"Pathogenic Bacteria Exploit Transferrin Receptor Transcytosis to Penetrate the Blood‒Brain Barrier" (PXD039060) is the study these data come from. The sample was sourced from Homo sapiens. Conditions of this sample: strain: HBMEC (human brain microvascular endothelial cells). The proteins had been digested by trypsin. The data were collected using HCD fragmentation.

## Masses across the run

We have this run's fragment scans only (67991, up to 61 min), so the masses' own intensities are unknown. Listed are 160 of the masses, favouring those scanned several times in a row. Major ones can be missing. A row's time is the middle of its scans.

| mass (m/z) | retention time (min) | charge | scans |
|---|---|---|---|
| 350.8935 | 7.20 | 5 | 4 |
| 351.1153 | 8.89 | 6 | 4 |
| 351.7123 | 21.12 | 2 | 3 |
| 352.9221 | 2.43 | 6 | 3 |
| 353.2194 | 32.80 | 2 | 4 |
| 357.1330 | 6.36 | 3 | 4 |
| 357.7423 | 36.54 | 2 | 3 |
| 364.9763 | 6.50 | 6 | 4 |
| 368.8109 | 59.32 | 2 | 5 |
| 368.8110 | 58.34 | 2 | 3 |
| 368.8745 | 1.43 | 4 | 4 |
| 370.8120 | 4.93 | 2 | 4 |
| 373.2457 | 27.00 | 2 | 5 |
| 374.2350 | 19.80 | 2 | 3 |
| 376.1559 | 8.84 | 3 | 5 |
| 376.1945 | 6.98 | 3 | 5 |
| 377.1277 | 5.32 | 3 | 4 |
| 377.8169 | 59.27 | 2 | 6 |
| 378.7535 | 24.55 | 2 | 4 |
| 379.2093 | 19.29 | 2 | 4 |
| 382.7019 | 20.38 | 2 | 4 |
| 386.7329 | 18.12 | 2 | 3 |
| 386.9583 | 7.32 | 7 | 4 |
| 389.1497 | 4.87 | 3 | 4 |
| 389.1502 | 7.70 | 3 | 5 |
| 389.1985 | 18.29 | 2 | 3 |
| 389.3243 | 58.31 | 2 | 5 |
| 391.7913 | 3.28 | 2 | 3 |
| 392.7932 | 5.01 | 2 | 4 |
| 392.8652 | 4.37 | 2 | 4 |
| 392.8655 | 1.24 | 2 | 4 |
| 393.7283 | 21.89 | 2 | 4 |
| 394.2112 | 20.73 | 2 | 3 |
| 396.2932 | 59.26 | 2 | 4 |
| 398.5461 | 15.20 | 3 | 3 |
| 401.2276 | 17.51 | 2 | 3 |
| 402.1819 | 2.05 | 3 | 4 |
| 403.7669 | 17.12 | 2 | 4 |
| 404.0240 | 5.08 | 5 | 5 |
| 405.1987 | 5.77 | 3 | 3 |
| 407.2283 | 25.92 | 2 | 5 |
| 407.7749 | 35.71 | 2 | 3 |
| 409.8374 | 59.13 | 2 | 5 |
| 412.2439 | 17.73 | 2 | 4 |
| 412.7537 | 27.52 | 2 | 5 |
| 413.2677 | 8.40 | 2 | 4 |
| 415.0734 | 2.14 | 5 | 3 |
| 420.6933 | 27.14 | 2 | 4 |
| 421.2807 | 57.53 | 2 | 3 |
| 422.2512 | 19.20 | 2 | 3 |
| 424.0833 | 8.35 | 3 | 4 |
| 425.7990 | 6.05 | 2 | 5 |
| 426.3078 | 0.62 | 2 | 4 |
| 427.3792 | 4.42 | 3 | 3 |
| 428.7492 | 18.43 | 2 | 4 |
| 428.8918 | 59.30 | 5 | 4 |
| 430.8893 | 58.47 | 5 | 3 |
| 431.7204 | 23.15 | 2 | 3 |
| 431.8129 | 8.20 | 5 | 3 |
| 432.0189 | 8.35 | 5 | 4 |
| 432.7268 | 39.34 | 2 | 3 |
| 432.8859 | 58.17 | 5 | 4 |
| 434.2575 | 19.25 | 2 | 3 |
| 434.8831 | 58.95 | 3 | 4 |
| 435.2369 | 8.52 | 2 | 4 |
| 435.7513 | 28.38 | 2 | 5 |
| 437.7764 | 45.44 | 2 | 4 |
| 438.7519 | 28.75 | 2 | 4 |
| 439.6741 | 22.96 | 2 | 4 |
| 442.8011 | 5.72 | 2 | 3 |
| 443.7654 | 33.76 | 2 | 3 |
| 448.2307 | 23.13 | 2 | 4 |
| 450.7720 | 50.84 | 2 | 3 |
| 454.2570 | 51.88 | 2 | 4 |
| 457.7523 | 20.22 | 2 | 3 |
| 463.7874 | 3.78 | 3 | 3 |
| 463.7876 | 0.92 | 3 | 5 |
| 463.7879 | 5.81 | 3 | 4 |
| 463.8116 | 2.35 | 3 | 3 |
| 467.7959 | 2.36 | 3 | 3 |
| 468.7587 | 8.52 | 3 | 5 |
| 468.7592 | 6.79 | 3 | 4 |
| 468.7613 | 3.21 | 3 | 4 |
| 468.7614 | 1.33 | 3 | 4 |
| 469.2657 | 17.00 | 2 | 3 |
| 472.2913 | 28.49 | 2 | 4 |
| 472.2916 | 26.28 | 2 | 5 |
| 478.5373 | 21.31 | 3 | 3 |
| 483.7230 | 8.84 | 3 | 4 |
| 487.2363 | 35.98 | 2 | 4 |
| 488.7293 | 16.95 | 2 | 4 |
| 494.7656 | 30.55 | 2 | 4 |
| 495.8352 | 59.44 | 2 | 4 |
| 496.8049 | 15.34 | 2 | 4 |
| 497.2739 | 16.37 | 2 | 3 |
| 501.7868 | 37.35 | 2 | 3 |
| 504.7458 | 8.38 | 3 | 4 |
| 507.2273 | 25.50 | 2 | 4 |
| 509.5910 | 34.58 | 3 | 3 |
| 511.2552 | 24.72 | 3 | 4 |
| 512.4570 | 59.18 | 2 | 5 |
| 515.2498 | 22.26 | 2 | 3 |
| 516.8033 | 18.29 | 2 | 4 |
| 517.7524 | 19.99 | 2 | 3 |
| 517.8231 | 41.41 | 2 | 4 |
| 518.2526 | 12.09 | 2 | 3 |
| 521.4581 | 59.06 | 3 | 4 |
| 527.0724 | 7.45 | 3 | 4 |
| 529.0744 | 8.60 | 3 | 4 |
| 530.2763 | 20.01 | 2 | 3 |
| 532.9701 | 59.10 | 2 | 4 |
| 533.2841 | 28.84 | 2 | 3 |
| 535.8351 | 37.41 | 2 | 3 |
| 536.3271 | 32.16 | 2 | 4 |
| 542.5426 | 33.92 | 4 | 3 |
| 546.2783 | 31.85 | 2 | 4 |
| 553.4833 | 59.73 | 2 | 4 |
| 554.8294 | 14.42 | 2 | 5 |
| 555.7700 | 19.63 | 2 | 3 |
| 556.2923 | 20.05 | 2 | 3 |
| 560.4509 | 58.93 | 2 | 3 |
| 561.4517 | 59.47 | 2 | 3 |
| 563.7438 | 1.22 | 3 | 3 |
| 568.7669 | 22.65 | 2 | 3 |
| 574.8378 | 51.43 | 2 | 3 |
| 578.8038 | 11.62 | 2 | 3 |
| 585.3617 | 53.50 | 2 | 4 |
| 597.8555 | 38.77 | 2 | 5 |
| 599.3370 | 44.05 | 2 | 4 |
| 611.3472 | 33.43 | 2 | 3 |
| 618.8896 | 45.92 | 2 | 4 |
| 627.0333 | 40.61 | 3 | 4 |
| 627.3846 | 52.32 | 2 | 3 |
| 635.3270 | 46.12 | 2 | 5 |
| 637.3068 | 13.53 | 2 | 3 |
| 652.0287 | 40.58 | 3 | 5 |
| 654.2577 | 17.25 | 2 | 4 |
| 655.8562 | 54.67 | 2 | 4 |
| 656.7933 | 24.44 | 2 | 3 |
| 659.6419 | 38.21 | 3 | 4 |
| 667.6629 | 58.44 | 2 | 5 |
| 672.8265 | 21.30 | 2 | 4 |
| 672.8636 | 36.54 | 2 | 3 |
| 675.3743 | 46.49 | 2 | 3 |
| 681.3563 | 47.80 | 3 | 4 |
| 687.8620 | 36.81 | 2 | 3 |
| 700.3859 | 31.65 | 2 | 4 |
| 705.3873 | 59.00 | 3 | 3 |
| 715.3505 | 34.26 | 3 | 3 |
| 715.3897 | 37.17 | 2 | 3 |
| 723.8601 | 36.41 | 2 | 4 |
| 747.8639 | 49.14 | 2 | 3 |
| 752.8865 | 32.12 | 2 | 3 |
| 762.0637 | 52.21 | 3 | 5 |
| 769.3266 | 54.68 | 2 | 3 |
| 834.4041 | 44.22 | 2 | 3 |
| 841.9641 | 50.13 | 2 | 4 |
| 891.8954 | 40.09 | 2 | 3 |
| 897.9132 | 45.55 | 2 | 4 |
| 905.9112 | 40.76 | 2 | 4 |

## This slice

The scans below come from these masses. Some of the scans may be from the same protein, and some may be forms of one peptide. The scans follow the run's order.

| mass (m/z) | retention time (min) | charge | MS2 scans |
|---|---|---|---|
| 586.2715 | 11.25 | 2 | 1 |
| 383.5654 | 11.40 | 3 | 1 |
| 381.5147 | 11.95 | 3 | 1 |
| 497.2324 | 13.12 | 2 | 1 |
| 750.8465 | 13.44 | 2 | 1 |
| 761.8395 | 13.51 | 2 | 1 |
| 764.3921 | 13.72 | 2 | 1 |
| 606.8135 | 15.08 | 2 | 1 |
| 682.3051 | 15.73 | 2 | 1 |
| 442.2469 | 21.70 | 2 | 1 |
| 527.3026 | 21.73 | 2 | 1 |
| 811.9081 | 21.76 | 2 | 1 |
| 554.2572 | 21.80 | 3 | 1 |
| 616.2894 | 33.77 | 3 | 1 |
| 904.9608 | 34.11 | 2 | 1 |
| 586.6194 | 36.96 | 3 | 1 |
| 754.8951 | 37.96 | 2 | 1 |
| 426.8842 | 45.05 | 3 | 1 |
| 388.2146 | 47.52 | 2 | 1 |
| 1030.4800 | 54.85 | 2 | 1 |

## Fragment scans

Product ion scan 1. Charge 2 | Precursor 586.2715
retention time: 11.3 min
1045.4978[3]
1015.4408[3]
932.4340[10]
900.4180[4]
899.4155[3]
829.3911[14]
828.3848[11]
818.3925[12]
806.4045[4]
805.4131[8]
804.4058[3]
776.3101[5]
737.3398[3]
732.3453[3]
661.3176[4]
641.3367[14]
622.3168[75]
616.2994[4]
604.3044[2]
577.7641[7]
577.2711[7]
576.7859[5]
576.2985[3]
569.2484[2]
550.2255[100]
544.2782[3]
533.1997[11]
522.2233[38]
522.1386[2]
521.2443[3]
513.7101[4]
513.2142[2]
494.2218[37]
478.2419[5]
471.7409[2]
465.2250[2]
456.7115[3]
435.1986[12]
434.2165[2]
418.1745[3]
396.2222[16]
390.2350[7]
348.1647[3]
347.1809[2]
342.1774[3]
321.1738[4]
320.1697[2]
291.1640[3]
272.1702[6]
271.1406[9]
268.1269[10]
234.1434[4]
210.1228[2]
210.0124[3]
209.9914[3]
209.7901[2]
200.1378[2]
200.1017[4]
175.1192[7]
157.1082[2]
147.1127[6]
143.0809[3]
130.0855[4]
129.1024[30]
Assignment: no confident match

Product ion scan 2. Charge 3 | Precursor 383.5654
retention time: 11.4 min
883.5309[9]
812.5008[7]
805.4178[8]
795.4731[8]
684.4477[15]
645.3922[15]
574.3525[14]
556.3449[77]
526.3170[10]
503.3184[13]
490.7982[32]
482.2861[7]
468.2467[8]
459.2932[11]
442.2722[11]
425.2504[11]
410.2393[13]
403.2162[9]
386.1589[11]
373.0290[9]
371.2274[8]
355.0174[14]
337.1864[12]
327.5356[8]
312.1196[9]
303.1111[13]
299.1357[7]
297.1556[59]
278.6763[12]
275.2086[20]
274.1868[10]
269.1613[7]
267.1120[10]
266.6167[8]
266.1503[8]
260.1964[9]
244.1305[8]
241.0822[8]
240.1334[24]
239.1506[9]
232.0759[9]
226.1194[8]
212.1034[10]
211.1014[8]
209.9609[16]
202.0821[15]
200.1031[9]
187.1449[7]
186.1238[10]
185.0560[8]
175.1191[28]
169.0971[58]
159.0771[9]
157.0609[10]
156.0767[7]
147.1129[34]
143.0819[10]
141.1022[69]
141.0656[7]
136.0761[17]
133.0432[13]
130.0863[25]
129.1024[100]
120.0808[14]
Assignment: none found

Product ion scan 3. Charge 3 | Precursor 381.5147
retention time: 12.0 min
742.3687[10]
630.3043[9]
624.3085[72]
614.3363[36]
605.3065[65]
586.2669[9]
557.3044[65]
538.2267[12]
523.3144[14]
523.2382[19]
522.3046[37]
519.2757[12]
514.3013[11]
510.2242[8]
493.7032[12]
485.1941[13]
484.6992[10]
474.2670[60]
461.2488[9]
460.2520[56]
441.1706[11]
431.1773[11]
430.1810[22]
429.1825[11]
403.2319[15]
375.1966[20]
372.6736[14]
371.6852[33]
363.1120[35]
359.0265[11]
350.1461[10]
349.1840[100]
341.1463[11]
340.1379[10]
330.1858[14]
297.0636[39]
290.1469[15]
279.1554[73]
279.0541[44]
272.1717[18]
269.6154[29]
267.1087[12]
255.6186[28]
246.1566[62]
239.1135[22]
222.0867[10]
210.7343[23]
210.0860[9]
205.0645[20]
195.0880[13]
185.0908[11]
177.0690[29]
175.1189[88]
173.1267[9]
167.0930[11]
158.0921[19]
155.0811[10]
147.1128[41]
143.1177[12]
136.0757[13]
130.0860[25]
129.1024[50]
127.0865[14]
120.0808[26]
Assignment: PDSTHMVEAR 0.99
Source protein: Death-inducer obliterator 1 (DIDO1, Q9BTC0)
Fragment ions: 158.0921 y1-NH3; 175.1189 y1; 185.0908 a2; 246.1566 y2; 269.6154 b5 2+; 371.6852 y6 2+; 375.1966 y3; 441.1706 internal DSTH; 474.2670 y4; 523.2382 y9 2+; 538.2267 b5; 605.3065 y5; 742.3687 y6

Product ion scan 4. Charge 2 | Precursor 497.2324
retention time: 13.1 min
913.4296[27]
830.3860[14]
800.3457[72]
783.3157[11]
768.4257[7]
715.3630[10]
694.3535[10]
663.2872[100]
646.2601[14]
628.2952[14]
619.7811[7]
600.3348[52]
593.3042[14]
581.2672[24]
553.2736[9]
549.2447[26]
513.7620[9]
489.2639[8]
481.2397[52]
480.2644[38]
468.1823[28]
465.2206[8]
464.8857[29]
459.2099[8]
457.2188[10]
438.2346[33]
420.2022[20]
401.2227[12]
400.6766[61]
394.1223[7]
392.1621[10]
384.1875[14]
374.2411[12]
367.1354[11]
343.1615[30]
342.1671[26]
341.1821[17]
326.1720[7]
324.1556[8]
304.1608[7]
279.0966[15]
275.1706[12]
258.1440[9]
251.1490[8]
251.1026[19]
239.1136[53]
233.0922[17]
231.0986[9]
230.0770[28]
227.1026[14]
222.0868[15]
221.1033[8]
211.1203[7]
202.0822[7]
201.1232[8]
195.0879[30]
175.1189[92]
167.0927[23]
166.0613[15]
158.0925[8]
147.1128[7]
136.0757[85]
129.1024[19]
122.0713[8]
Assignment: YDDPEVQK 0.99
Source protein: Stress-70 protein, mitochondrial (HSPA9, P38646)
Fragment ions: 129.1024 y1-H2O; 136.0757 imm. Y; 147.1128 y1; 251.1026 a2; 258.1440 y2-NH3; 275.1706 y2; 279.0966 b2; 374.2411 y3; 394.1223 b3; 600.3348 y5; 715.3630 y6; 830.3860 y7

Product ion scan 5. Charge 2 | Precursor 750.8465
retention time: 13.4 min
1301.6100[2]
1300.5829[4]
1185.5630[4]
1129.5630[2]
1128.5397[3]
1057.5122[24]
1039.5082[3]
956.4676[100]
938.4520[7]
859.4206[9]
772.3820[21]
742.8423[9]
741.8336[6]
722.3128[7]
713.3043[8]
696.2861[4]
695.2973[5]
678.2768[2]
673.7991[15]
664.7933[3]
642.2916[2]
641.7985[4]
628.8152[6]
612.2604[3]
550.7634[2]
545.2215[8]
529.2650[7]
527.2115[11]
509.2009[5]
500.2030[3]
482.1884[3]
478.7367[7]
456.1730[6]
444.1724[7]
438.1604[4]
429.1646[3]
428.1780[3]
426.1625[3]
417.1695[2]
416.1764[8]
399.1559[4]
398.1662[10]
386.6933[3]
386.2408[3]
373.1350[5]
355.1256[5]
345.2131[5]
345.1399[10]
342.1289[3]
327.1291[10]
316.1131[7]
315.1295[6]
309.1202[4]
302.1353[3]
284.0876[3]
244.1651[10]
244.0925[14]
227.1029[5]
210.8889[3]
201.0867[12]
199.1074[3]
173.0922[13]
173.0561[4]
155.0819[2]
Assignment: AEDGATPSPSNETPK 0.99
Source protein: Myristoylated alanine-rich C-kinase substrate (MARCKS, P29966)
Fragment ions: 173.0561 internal DG; 173.0922 a2; 199.1074 internal TP; 201.0867 b2; 244.0925 internal NE; 244.1651 y2; 316.1131 b3; 345.1399 a4; 345.2131 y3; 355.1256 b4-H2O; 373.1350 b4; 386.6933 y7 2+; 416.1764 a5; 426.1625 b5-H2O; 428.1780 internal PSNE; 444.1724 b5; 478.7367 y9 2+; 527.2115 b6-H2O; 529.2650 y10 2+; 545.2215 b6; 612.2604 internal PSPSNE; 641.7985 y13-H2O 2+; 642.2916 y13-NH3 2+; 741.8336 precursor-H2O 2+; 772.3820 y7; 859.4206 y8; 938.4520 y9-H2O; 956.4676 y9; 1039.5082 y10-H2O; 1057.5122 y10; 1128.5397 y11; 1185.5630 y12

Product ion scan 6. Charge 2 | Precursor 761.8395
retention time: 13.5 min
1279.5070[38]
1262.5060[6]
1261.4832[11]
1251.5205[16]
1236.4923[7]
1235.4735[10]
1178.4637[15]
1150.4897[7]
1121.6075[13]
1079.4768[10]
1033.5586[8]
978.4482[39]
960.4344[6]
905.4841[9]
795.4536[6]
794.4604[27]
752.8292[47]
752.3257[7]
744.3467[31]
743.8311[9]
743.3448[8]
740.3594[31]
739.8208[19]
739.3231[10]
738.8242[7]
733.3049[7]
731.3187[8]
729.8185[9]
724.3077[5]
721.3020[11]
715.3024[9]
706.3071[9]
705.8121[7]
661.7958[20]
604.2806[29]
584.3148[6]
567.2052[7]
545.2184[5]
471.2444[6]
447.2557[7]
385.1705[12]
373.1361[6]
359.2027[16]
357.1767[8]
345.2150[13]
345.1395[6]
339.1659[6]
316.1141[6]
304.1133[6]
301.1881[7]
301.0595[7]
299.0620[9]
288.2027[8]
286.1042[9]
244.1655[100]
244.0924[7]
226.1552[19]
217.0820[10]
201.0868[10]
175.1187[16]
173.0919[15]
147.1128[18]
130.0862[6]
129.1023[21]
Relative to scan 5, this peptide measures about 21.99 Da heavier. Shared peaks include that scan's b2, b3, b4, b6, y2 and y3. Shifted by that mass: that scan's y9 to 978.4482.
Assignment: AEDGATPSPSNETPK and a sodium ion in place of a proton (+21.982 Da), position not fixed by the fragments 0.90
Source protein: Myristoylated alanine-rich C-kinase substrate (MARCKS, P29966)
Fragment ions: 129.1023 y1-H2O; 130.0862 y1-NH3; 147.1128 y1; 173.0919 a2; 201.0868 b2; 226.1552 y2-H2O; 244.0924 internal DGA; 244.1655 y2; 316.1141 b3; 345.1395 a4; 345.2150 y3; 357.1767 internal ATPS; 373.1361 b4; 545.2184 b6; 604.2806 y12 2+; 661.7958 y13 2+; 752.8292 precursor-H2O 2+; 960.4344 y9-H2O; 978.4482 y9; 1178.4637 b12; 1261.4832 b13-H2O; 1279.5070 b13

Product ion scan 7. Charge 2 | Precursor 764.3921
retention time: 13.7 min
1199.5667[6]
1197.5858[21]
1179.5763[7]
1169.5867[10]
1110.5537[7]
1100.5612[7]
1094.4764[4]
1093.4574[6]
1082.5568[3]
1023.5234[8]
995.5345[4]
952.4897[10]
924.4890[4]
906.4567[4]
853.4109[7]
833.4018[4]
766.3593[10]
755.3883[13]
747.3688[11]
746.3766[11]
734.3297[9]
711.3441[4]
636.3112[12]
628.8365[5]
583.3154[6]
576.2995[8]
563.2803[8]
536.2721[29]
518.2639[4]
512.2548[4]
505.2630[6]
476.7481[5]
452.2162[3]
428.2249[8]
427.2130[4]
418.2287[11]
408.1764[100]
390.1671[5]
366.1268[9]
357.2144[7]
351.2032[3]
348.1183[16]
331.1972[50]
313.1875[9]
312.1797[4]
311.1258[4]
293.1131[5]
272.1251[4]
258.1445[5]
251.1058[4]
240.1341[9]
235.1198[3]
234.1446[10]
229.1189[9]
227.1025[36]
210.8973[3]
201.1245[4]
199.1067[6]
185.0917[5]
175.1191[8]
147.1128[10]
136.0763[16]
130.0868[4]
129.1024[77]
Assignment: AAERPGEAAVASSPSK 0.99
Source protein: Myristoylated alanine-rich C-kinase substrate (MARCKS, P29966)
Fragment ions: 129.1024 y1-H2O; 130.0868 y1-NH3; 147.1128 y1; 234.1446 y2; 240.1341 internal VAS-H2O; 258.1445 internal VAS; 272.1251 b3; 313.1875 y3-H2O; 331.1972 y3; 418.2287 y4; 427.2130 b9 2+; 428.2249 b4; 476.7481 b10 2+; 505.2630 y5; 576.2995 y6; 628.8365 y13 2+; 711.3441 b7; 755.3883 precursor-H2O 2+; 853.4109 b9; 924.4890 a10; 952.4897 b10; 995.5345 a11; 1023.5234 b11; 1082.5568 y12-H2O; 1100.5612 y12; 1110.5537 b12; 1169.5867 a13; 1179.5763 b13-H2O; 1197.5858 b13

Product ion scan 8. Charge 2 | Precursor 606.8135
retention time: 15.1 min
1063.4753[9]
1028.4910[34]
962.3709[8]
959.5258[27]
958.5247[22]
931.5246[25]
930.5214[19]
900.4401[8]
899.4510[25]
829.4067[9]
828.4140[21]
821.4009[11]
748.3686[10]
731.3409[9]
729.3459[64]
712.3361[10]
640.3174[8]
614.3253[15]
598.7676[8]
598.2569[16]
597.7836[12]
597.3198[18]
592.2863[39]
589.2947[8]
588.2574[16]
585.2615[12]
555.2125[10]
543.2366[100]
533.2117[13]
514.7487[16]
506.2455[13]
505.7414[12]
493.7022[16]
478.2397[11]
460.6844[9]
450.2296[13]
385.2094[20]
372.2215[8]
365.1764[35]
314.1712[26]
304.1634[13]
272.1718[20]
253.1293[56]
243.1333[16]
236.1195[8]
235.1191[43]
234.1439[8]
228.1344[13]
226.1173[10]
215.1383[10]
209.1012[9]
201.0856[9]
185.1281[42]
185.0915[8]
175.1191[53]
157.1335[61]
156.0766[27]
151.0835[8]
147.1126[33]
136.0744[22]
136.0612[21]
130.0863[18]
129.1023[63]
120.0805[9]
Assignment: AIEAVHNTAMR 0.99
Source protein: NCK-interacting protein with SH3 domain (NCKIPSD, Q9NZQ3)
Fragment ions: 157.1335 a2; 175.1191 y1; 185.1281 b2; 314.1712 b3; 365.1764 y6 2+; 385.2094 b4; 450.2296 y8 2+; 478.2397 y4; 505.7414 y9-H2O 2+; 506.2455 y9-H2O 2+ isotope; 514.7487 y9 2+; 592.2863 y5; 729.3459 y6; 828.4140 y7; 899.4510 y8; 1028.4910 y9

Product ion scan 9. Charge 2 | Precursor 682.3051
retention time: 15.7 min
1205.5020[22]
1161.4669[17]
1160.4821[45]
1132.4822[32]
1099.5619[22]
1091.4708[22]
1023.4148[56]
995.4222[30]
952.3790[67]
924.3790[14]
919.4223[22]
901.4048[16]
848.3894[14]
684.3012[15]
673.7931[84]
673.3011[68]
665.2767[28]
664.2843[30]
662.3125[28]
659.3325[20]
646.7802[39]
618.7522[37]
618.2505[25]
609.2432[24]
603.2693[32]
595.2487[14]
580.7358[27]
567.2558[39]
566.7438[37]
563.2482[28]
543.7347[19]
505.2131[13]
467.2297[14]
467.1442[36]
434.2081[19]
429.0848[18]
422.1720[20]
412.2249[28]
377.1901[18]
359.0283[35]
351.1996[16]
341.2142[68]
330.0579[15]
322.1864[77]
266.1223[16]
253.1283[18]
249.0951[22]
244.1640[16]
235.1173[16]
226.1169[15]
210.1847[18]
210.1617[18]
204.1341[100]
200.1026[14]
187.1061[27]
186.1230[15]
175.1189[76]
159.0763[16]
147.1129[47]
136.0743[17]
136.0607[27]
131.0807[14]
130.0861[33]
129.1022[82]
Assignment: ASNGDAWVEAHGK, carrying a sodium ion in place of a proton (+21.982 Da) at an undetermined site 0.90
Source protein: Stress-70 protein, mitochondrial (HSPA9, P38646)
Fragment ions: 129.1022 y1-H2O; 130.0861 y1-NH3; 131.0807 a2; 147.1129 y1; 159.0763 b2; 186.1230 y2-H2O; 187.1061 y2-NH3; 204.1341 y2; 266.1223 internal AHG; 412.2249 y4; 563.2482 y5; 580.7358 b11 2+; 603.2693 y11 2+; 609.2432 b12 2+; 646.7802 y12 2+; 662.3125 y6; 673.3011 precursor-H2O 2+; 673.7931 precursor-NH3 2+; 848.3894 y7; 901.4048 y8-H2O; 919.4223 y8; 924.3790 a9; 952.3790 b9; 1023.4148 b10; 1091.4708 y10; 1160.4821 b11; 1205.5020 y11

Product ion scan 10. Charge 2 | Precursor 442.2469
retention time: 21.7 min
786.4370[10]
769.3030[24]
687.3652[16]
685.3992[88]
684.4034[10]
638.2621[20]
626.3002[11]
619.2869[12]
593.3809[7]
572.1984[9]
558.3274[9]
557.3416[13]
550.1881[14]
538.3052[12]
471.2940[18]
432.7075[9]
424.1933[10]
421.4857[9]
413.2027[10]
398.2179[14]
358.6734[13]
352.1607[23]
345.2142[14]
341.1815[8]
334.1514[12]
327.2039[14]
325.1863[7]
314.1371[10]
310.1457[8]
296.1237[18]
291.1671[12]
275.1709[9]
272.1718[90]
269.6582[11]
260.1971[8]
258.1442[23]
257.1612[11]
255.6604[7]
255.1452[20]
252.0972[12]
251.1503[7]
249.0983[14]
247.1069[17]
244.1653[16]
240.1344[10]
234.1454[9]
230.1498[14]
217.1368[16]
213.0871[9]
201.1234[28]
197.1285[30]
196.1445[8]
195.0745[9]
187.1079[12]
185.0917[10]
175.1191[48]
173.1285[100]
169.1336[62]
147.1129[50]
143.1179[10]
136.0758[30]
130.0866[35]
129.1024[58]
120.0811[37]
Assignment: PVESPVQK 0.90
Source protein: Adenosine 3'-phospho 5'-phosphosulfate transporter 1 (SLC35B2, Q8TB61)
Fragment ions: 129.1024 y1-H2O; 130.0866 y1-NH3; 147.1129 y1; 169.1336 a2; 197.1285 b2; 257.1612 y2-H2O; 258.1442 y2-NH3; 275.1709 y2; 296.1237 internal ESP-H2O; 314.1371 internal ESP; 325.1863 internal PVQ; 413.2027 b4; 471.2940 y4; 558.3274 y5; 687.3652 y6; 786.4370 y7

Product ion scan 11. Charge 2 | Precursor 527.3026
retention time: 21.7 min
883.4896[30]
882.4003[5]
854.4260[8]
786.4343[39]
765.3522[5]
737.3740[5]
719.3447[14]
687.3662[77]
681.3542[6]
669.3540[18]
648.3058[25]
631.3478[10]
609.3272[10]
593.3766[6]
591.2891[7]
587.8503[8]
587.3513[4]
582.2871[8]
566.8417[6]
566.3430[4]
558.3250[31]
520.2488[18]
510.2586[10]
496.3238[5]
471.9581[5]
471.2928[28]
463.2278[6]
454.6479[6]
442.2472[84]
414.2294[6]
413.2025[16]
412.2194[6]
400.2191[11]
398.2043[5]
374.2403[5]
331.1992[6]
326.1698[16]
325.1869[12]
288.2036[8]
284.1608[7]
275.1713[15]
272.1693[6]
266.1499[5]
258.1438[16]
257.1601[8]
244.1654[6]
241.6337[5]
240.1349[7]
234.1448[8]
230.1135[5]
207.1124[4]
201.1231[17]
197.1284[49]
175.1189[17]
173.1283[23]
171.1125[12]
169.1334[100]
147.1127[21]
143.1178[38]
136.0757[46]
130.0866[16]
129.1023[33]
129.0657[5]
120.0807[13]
Against scan 10, the neutral mass is about 170.11 Da heavier. The peaks in common include that scan's y1, y2, y4, y5, y6 and y7.
Assignment: AVPVESPVQK 0.99
Source protein: Adenosine 3'-phospho 5'-phosphosulfate transporter 1 (SLC35B2, Q8TB61)
Fragment ions: 129.1023 y1-H2O; 130.0866 y1-NH3; 143.1178 a2; 147.1127 y1; 169.1334 internal VP-CO; 171.1125 b2; 197.1284 internal VP; 257.1601 y2-H2O; 258.1438 y2-NH3; 266.1499 internal SPV-H2O; 275.1713 y2; 284.1608 internal SPV; 325.1869 internal PVQ; 326.1698 internal PVE; 374.2403 y3; 412.2194 internal SPVQ; 413.2025 internal PVES; 442.2472 y8 2+; 471.2928 y4; 510.2586 internal PVESP; 558.3250 y5; 609.3272 internal PVESPV; 669.3540 y6-H2O; 687.3662 y6; 786.4343 y7; 883.4896 y8

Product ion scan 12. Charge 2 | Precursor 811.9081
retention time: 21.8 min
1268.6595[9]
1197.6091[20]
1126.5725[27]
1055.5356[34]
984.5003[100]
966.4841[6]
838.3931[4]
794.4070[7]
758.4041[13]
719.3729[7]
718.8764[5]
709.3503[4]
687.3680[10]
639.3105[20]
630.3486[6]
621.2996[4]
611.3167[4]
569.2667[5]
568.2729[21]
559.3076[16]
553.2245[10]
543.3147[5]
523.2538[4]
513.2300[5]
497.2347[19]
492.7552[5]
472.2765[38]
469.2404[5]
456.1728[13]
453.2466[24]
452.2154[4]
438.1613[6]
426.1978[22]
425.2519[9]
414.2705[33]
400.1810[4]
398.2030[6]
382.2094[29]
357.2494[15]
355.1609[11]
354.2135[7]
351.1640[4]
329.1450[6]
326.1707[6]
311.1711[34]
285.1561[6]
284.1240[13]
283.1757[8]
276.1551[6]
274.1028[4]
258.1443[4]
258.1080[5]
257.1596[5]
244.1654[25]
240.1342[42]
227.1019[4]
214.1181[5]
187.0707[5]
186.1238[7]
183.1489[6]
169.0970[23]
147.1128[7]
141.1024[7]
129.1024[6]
Assignment: GEPAAAAAPEAGASPVEK 0.99
Source protein: Myristoylated alanine-rich C-kinase substrate (MARCKS, P29966)
Fragment ions: 129.1024 y1-H2O; 141.1024 internal PA-CO; 147.1128 y1; 169.0970 internal PA; 187.0707 b2; 214.1181 internal AAA; 227.1019 internal EP; 240.1342 internal PAA; 258.1080 internal EAG; 258.1443 y2-H2O; 276.1551 y2; 284.1240 b3; 285.1561 internal AAAA; 311.1711 internal PAAA; 326.1707 internal PVE; 329.1450 internal EAGA; 355.1609 b4; 382.2094 internal PAAAA; 398.2030 a5; 426.1978 b5; 453.2466 internal PAAAAA; 469.2404 a6; 472.2765 y4; 492.7552 y10 2+; 497.2347 b6; 513.2300 internal PEAGAS; 559.3076 y5; 568.2729 b7; 611.3167 a8; 621.2996 b8-H2O; 630.3486 y6; 639.3105 b8; 687.3680 y7; 718.8764 y16 2+; 719.3729 y16 2+ isotope; 758.4041 y8; 966.4841 y10-H2O; 984.5003 y10; 1055.5356 y11; 1126.5725 y12; 1197.6091 y13

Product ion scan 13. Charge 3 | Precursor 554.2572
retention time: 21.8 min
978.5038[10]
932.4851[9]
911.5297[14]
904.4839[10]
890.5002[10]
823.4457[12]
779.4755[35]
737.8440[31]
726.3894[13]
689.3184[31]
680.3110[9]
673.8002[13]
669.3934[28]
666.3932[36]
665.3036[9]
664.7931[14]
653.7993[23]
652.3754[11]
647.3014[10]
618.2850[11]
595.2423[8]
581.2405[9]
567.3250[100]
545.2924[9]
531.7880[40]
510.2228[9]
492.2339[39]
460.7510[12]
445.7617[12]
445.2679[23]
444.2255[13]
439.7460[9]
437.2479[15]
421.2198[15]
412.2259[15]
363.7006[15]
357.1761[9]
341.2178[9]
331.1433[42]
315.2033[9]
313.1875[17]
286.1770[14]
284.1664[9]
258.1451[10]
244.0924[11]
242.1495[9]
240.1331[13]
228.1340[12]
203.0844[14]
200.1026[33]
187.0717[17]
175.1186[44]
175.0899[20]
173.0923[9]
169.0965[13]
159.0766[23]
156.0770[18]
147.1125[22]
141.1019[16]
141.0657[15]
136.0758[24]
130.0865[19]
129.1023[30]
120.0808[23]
Assignment: GEPAAAAAPEAGASPVEK + a calcium ion in place of two protons (+37.947 Da) (site open) 0.40; alternatively none of these 0.60
Source protein: Myristoylated alanine-rich C-kinase substrate (MARCKS, P29966), if the peptide is right
Fragment ions: 129.1023 y1-H2O; 130.0865 y1-NH3; 147.1125 y1; 159.0766 a2; 187.0717 b2; 258.1451 y2-H2O; 492.2339 y16 3+; 618.2850 y13 2+; 653.7993 y14 2+; 680.3110 y15-H2O 2+; 689.3184 y15 2+; 737.8440 y16 2+

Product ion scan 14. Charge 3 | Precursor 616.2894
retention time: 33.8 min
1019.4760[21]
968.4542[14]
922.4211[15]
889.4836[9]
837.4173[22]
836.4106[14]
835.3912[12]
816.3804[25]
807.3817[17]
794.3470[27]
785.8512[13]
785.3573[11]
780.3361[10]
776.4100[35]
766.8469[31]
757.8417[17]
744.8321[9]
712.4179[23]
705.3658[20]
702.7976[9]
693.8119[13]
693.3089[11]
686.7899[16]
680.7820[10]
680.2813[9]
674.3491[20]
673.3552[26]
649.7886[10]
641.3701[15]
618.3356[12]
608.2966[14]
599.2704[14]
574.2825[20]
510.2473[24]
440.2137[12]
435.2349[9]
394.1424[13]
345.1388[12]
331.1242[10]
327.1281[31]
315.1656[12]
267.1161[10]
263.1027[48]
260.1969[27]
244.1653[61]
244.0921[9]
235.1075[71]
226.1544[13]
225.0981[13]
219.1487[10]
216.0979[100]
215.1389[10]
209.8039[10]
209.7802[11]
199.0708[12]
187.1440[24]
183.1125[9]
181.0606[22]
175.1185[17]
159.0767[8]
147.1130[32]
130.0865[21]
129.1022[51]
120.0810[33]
Assignment: SQVFSTAADGQTQVEIK plus a calcium ion in place of two protons (+37.947 Da), site not determined 0.40; alternatively none of these 0.60
Source protein: Stress-70 protein, mitochondrial (HSPA9, P38646), if the peptide is right
Fragment ions: 120.0810 imm. F; 129.1022 y1-H2O; 130.0865 y1-NH3; 147.1130 y1; 199.0708 b2-NH3; 216.0979 b2; 260.1969 y2; 315.1656 b3; 599.2704 y11 2+; 649.7886 y12 2+; 693.3089 y13 2+; 693.8119 y13 2+ isotope; 757.8417 y14-H2O 2+; 766.8469 y14 2+; 807.3817 y15-H2O 2+; 816.3804 y15 2+

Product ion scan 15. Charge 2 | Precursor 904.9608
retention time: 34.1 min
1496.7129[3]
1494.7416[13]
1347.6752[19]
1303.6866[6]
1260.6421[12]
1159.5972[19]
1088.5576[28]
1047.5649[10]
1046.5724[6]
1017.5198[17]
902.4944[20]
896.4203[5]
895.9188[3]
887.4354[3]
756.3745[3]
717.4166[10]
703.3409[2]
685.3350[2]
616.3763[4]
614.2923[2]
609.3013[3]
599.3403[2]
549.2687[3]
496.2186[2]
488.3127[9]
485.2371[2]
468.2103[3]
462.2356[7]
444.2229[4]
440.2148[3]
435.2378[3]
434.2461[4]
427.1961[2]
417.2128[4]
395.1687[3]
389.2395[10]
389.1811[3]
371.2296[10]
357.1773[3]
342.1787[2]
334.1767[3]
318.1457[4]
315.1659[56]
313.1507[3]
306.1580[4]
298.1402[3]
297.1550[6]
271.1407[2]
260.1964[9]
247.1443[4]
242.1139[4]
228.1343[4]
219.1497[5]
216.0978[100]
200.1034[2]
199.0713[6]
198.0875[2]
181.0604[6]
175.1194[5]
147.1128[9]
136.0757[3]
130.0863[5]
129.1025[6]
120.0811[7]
Assignment: SQVFSTAADGQTQVEIK 0.99
Source protein: Stress-70 protein, mitochondrial (HSPA9, P38646)
Fragment ions: 120.0811 imm. F; 129.1025 y1-H2O; 130.0863 y1-NH3; 147.1128 y1; 198.0875 b2-H2O; 199.0713 b2-NH3; 216.0978 b2; 219.1497 internal VF-CO; 228.1343 internal QV; 247.1443 internal VF; 260.1964 y2; 297.1550 b3-H2O; 298.1402 b3-NH3; 315.1659 b3; 334.1767 internal VFS; 357.1773 internal QVE; 371.2296 y3-H2O; 389.2395 y3; 444.2229 b4-H2O; 462.2356 b4; 488.3127 y4; 549.2687 b5; 599.3403 y5-NH3; 703.3409 b7-H2O; 717.4166 y6; 902.4944 y8; 1017.5198 y9; 1088.5576 y10; 1159.5972 y11; 1260.6421 y12; 1347.6752 y13; 1494.7416 y14

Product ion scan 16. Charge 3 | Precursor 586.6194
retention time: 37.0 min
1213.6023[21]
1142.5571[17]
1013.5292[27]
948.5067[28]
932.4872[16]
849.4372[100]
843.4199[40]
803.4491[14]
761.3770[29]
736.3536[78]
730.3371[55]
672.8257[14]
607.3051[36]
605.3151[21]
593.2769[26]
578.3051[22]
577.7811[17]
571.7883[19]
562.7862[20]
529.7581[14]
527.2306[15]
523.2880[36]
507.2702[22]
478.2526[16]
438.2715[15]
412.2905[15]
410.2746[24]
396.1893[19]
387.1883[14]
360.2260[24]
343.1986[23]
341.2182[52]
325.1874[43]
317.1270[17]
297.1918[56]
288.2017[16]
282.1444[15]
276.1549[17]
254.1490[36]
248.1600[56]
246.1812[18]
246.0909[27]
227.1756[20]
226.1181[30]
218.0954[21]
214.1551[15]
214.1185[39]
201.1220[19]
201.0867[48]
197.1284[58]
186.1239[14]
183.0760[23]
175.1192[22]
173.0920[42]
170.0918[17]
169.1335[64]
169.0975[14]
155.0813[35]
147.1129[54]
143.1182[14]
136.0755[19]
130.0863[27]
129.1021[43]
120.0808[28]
Assignment: EAVNMAEGIIHDTETK 0.99
Source protein: Stress-70 protein, mitochondrial (HSPA9, P38646)
Fragment ions: 129.1021 y1-H2O; 130.0863 y1-NH3; 147.1129 y1; 173.0920 a2; 183.0760 b2-H2O; 201.0867 b2; 248.1600 y2; 282.1444 b3-H2O; 317.1270 internal NMA; 396.1893 b4-H2O; 478.2526 y4; 507.2702 y9 2+; 527.2306 b5-H2O; 562.7862 y10-H2O 2+; 571.7883 y10 2+; 593.2769 y5; 607.3051 y11 2+; 672.8257 y12 2+; 730.3371 y6; 843.4199 y7; 1013.5292 y9; 1142.5571 y10; 1213.6023 y11

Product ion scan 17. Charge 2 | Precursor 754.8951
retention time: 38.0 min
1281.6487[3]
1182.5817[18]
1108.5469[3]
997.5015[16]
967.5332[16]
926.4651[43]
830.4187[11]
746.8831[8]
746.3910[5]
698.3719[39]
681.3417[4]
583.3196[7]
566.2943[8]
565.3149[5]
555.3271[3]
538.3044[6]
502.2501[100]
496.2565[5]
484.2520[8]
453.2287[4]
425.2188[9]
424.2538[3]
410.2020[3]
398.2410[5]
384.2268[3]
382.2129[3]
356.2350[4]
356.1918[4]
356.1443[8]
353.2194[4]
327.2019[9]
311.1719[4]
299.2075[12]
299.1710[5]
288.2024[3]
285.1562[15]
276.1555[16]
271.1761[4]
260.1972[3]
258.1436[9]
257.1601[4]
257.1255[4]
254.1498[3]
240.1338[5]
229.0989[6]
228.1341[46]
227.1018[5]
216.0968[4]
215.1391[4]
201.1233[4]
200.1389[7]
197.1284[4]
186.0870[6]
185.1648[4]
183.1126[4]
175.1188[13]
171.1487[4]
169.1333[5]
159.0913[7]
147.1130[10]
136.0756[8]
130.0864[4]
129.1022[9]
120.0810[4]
Assignment: GGLVGQAPMPVPEEK 0.99
Source protein: Death-inducer obliterator 1 (DIDO1, Q9BTC0)
Fragment ions: 129.1022 y1-H2O; 130.0864 y1-NH3; 147.1130 y1; 169.1333 internal PV-CO; 186.0870 internal GQ; 197.1284 internal PV; 200.1389 a3; 227.1018 internal PE; 228.1341 b3; 229.0989 internal PM; 257.1255 internal GQA; 258.1436 y2-H2O; 276.1555 y2; 285.1562 internal VGQ; 299.2075 a4; 327.2019 b4; 356.1443 internal PEE; 356.1918 internal VGQA; 384.2268 b5; 398.2410 internal LVGQ; 425.2188 internal PMPV; 502.2501 y4; 555.3271 a7; 565.3149 b7-H2O; 566.2943 b7-NH3; 583.3196 b7; 681.3417 y6-NH3; 698.3719 y6; 926.4651 y8; 997.5015 y9; 1182.5817 y11; 1281.6487 y12

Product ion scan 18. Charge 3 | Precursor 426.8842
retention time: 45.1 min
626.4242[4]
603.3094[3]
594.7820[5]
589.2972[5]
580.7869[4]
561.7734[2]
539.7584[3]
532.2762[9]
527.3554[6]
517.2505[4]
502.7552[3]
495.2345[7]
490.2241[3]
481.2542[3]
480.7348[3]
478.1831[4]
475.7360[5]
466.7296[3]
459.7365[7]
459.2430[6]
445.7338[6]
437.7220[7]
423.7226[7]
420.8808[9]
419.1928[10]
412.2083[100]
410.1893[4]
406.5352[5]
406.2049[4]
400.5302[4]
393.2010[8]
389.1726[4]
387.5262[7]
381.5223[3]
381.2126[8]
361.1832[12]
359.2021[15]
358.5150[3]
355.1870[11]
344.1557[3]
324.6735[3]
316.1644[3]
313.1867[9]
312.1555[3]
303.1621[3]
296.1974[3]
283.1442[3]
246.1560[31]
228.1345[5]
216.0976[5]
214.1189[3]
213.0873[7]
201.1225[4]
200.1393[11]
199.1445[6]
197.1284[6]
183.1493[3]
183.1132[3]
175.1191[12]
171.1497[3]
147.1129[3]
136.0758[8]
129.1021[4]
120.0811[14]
Assignment: no reliable match

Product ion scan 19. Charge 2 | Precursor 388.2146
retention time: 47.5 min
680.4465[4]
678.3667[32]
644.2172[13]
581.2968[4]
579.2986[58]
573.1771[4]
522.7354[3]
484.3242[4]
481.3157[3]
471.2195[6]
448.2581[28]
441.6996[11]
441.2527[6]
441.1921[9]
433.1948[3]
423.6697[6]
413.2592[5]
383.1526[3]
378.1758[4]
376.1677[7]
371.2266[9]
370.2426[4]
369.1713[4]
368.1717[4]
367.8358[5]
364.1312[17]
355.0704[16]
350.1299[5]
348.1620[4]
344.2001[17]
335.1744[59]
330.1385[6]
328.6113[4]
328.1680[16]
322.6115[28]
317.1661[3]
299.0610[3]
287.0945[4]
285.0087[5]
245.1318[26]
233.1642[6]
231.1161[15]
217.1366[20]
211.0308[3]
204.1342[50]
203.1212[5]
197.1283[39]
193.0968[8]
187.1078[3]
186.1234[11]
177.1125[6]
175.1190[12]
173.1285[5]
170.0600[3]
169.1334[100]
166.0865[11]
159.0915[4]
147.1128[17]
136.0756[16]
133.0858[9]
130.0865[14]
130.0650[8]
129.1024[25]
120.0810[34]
Assignment: PVMLMGK 0.99
Source protein: Adenosine 3'-phospho 5'-phosphosulfate transporter 1 (SLC35B2, Q8TB61)
Fragment ions: 129.1024 y1-H2O; 130.0865 y1-NH3; 147.1128 y1; 169.1334 a2; 186.1234 y2-H2O; 187.1078 y2-NH3; 197.1283 b2; 203.1212 internal VM-CO; 204.1342 y2; 217.1366 internal ML-CO; 231.1161 internal VM; 245.1318 internal ML; 317.1661 y3-H2O; 328.1680 b3; 335.1744 y3; 344.2001 internal VML; 413.2592 a4; 433.1948 internal MLMG; 441.2527 b4; 448.2581 y4; 579.2986 y5; 678.3667 y6

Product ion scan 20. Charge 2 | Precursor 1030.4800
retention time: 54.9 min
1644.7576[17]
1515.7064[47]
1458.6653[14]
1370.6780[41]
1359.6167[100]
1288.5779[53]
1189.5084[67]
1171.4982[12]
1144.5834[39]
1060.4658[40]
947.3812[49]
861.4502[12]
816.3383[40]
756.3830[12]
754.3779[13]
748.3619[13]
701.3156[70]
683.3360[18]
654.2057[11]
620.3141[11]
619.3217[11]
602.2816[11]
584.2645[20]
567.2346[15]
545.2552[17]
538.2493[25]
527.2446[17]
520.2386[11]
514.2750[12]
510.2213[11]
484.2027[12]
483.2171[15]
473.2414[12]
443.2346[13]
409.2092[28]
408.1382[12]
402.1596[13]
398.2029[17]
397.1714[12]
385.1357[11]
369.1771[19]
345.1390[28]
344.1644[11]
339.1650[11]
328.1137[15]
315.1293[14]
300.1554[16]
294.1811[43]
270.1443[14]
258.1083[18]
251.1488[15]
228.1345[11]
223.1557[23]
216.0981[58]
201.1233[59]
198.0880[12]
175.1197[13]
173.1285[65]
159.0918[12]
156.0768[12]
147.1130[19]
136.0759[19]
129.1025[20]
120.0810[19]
Assignment: SLSQEGVAVEIMDYEDFK 0.99
Source protein: DNA dC->dU-editing enzyme APOBEC-3C (APOBEC3C, Q9NRW3)
Fragment ions: 120.0810 imm. F; 129.1025 y1-H2O; 136.0759 imm. Y; 147.1130 y1; 173.1285 a2; 198.0880 internal SQ-H2O; 201.1233 b2; 216.0981 internal SQ; 228.1345 internal GVA; 258.1083 internal QE; 270.1443 b3-H2O; 294.1811 y2; 300.1554 internal AVE; 315.1293 internal QEG; 345.1390 internal SQE; 398.2029 b4-H2O; 402.1596 internal SQEG; 408.1382 internal DYE; 409.2092 y3; 473.2414 internal VEIM; 520.2386 y4-H2O; 527.2446 b5-H2O; 538.2493 y4; 545.2552 b5; 584.2645 b6-H2O; 602.2816 b6; 683.3360 b7-H2O; 701.3156 y5; 754.3779 b8-H2O; 816.3383 y6; 947.3812 y7; 1060.4658 y8; 1171.4982 y9-H2O; 1189.5084 y9; 1288.5779 y10; 1359.6167 y11; 1458.6653 y12; 1515.7064 y13; 1644.7576 y14

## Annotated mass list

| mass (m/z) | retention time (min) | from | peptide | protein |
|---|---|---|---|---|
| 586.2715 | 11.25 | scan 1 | no label | - |
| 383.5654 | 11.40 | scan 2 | no label | - |
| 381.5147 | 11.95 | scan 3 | PDSTHMVEAR | DIDO1 |
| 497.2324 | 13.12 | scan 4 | YDDPEVQK | HSPA9 |
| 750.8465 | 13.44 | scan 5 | AEDGATPSPSNETPK | MARCKS |
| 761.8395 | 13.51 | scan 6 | AEDGATPSPSNETPK plus a sodium ion in place of a proton (+21.982 Da), site not determined | MARCKS |
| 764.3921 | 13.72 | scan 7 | AAERPGEAAVASSPSK | MARCKS |
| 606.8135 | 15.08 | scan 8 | AIEAVHNTAMR | NCKIPSD |
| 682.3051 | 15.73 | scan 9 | ASNGDAWVEAHGK plus a sodium ion in place of a proton (+21.982 Da), site not determined | HSPA9 |
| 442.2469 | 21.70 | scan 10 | PVESPVQK | SLC35B2 |
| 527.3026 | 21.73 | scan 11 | AVPVESPVQK | SLC35B2 |
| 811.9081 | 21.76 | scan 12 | GEPAAAAAPEAGASPVEK | MARCKS |
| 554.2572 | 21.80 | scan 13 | GEPAAAAAPEAGASPVEK with a calcium ion in place of two protons (+37.947 Da) (unlocalised) (only a guess) | MARCKS, if the peptide is right |
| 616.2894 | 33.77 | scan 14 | SQVFSTAADGQTQVEIK with a calcium ion in place of two protons (+37.947 Da) (unlocalised) (only a guess) | HSPA9, if the peptide is right |
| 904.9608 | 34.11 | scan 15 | SQVFSTAADGQTQVEIK | HSPA9 |
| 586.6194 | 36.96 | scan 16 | EAVNMAEGIIHDTETK | HSPA9 |
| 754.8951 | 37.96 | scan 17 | GGLVGQAPMPVPEEK | DIDO1 |
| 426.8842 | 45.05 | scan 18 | no label | - |
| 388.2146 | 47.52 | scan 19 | PVMLMGK | SLC35B2 |
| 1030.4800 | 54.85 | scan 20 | SLSQEGVAVEIMDYEDFK | APOBEC3C |

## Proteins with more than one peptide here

- Scans 3 and 17: 2 peptides of Death-inducer obliterator 1 (DIDO1, Q9BTC0). These scans cover residues 986-995 and 1598-1612 of its 2240 residues.
- Scans 4, 9, 15 and 16: 4 peptides of Stress-70 protein, mitochondrial (HSPA9, P38646). These scans cover residues 128-135, 147-159, 469-485 and 580-595 of its 679 residues. Scan 14 may belong here too.
- Scans 5, 6, 7 and 12: 3 peptides of Myristoylated alanine-rich C-kinase substrate (MARCKS, P29966). These scans cover residues 15-30, 88-105 and 138-152 of its 332 residues. Scan 13 may belong here too.
- Scans 10, 11 and 19: 3 peptides of Adenosine 3'-phospho 5'-phosphosulfate transporter 1 (SLC35B2, Q8TB61). These scans cover residues 222-228 and 422-431 of its 432 residues.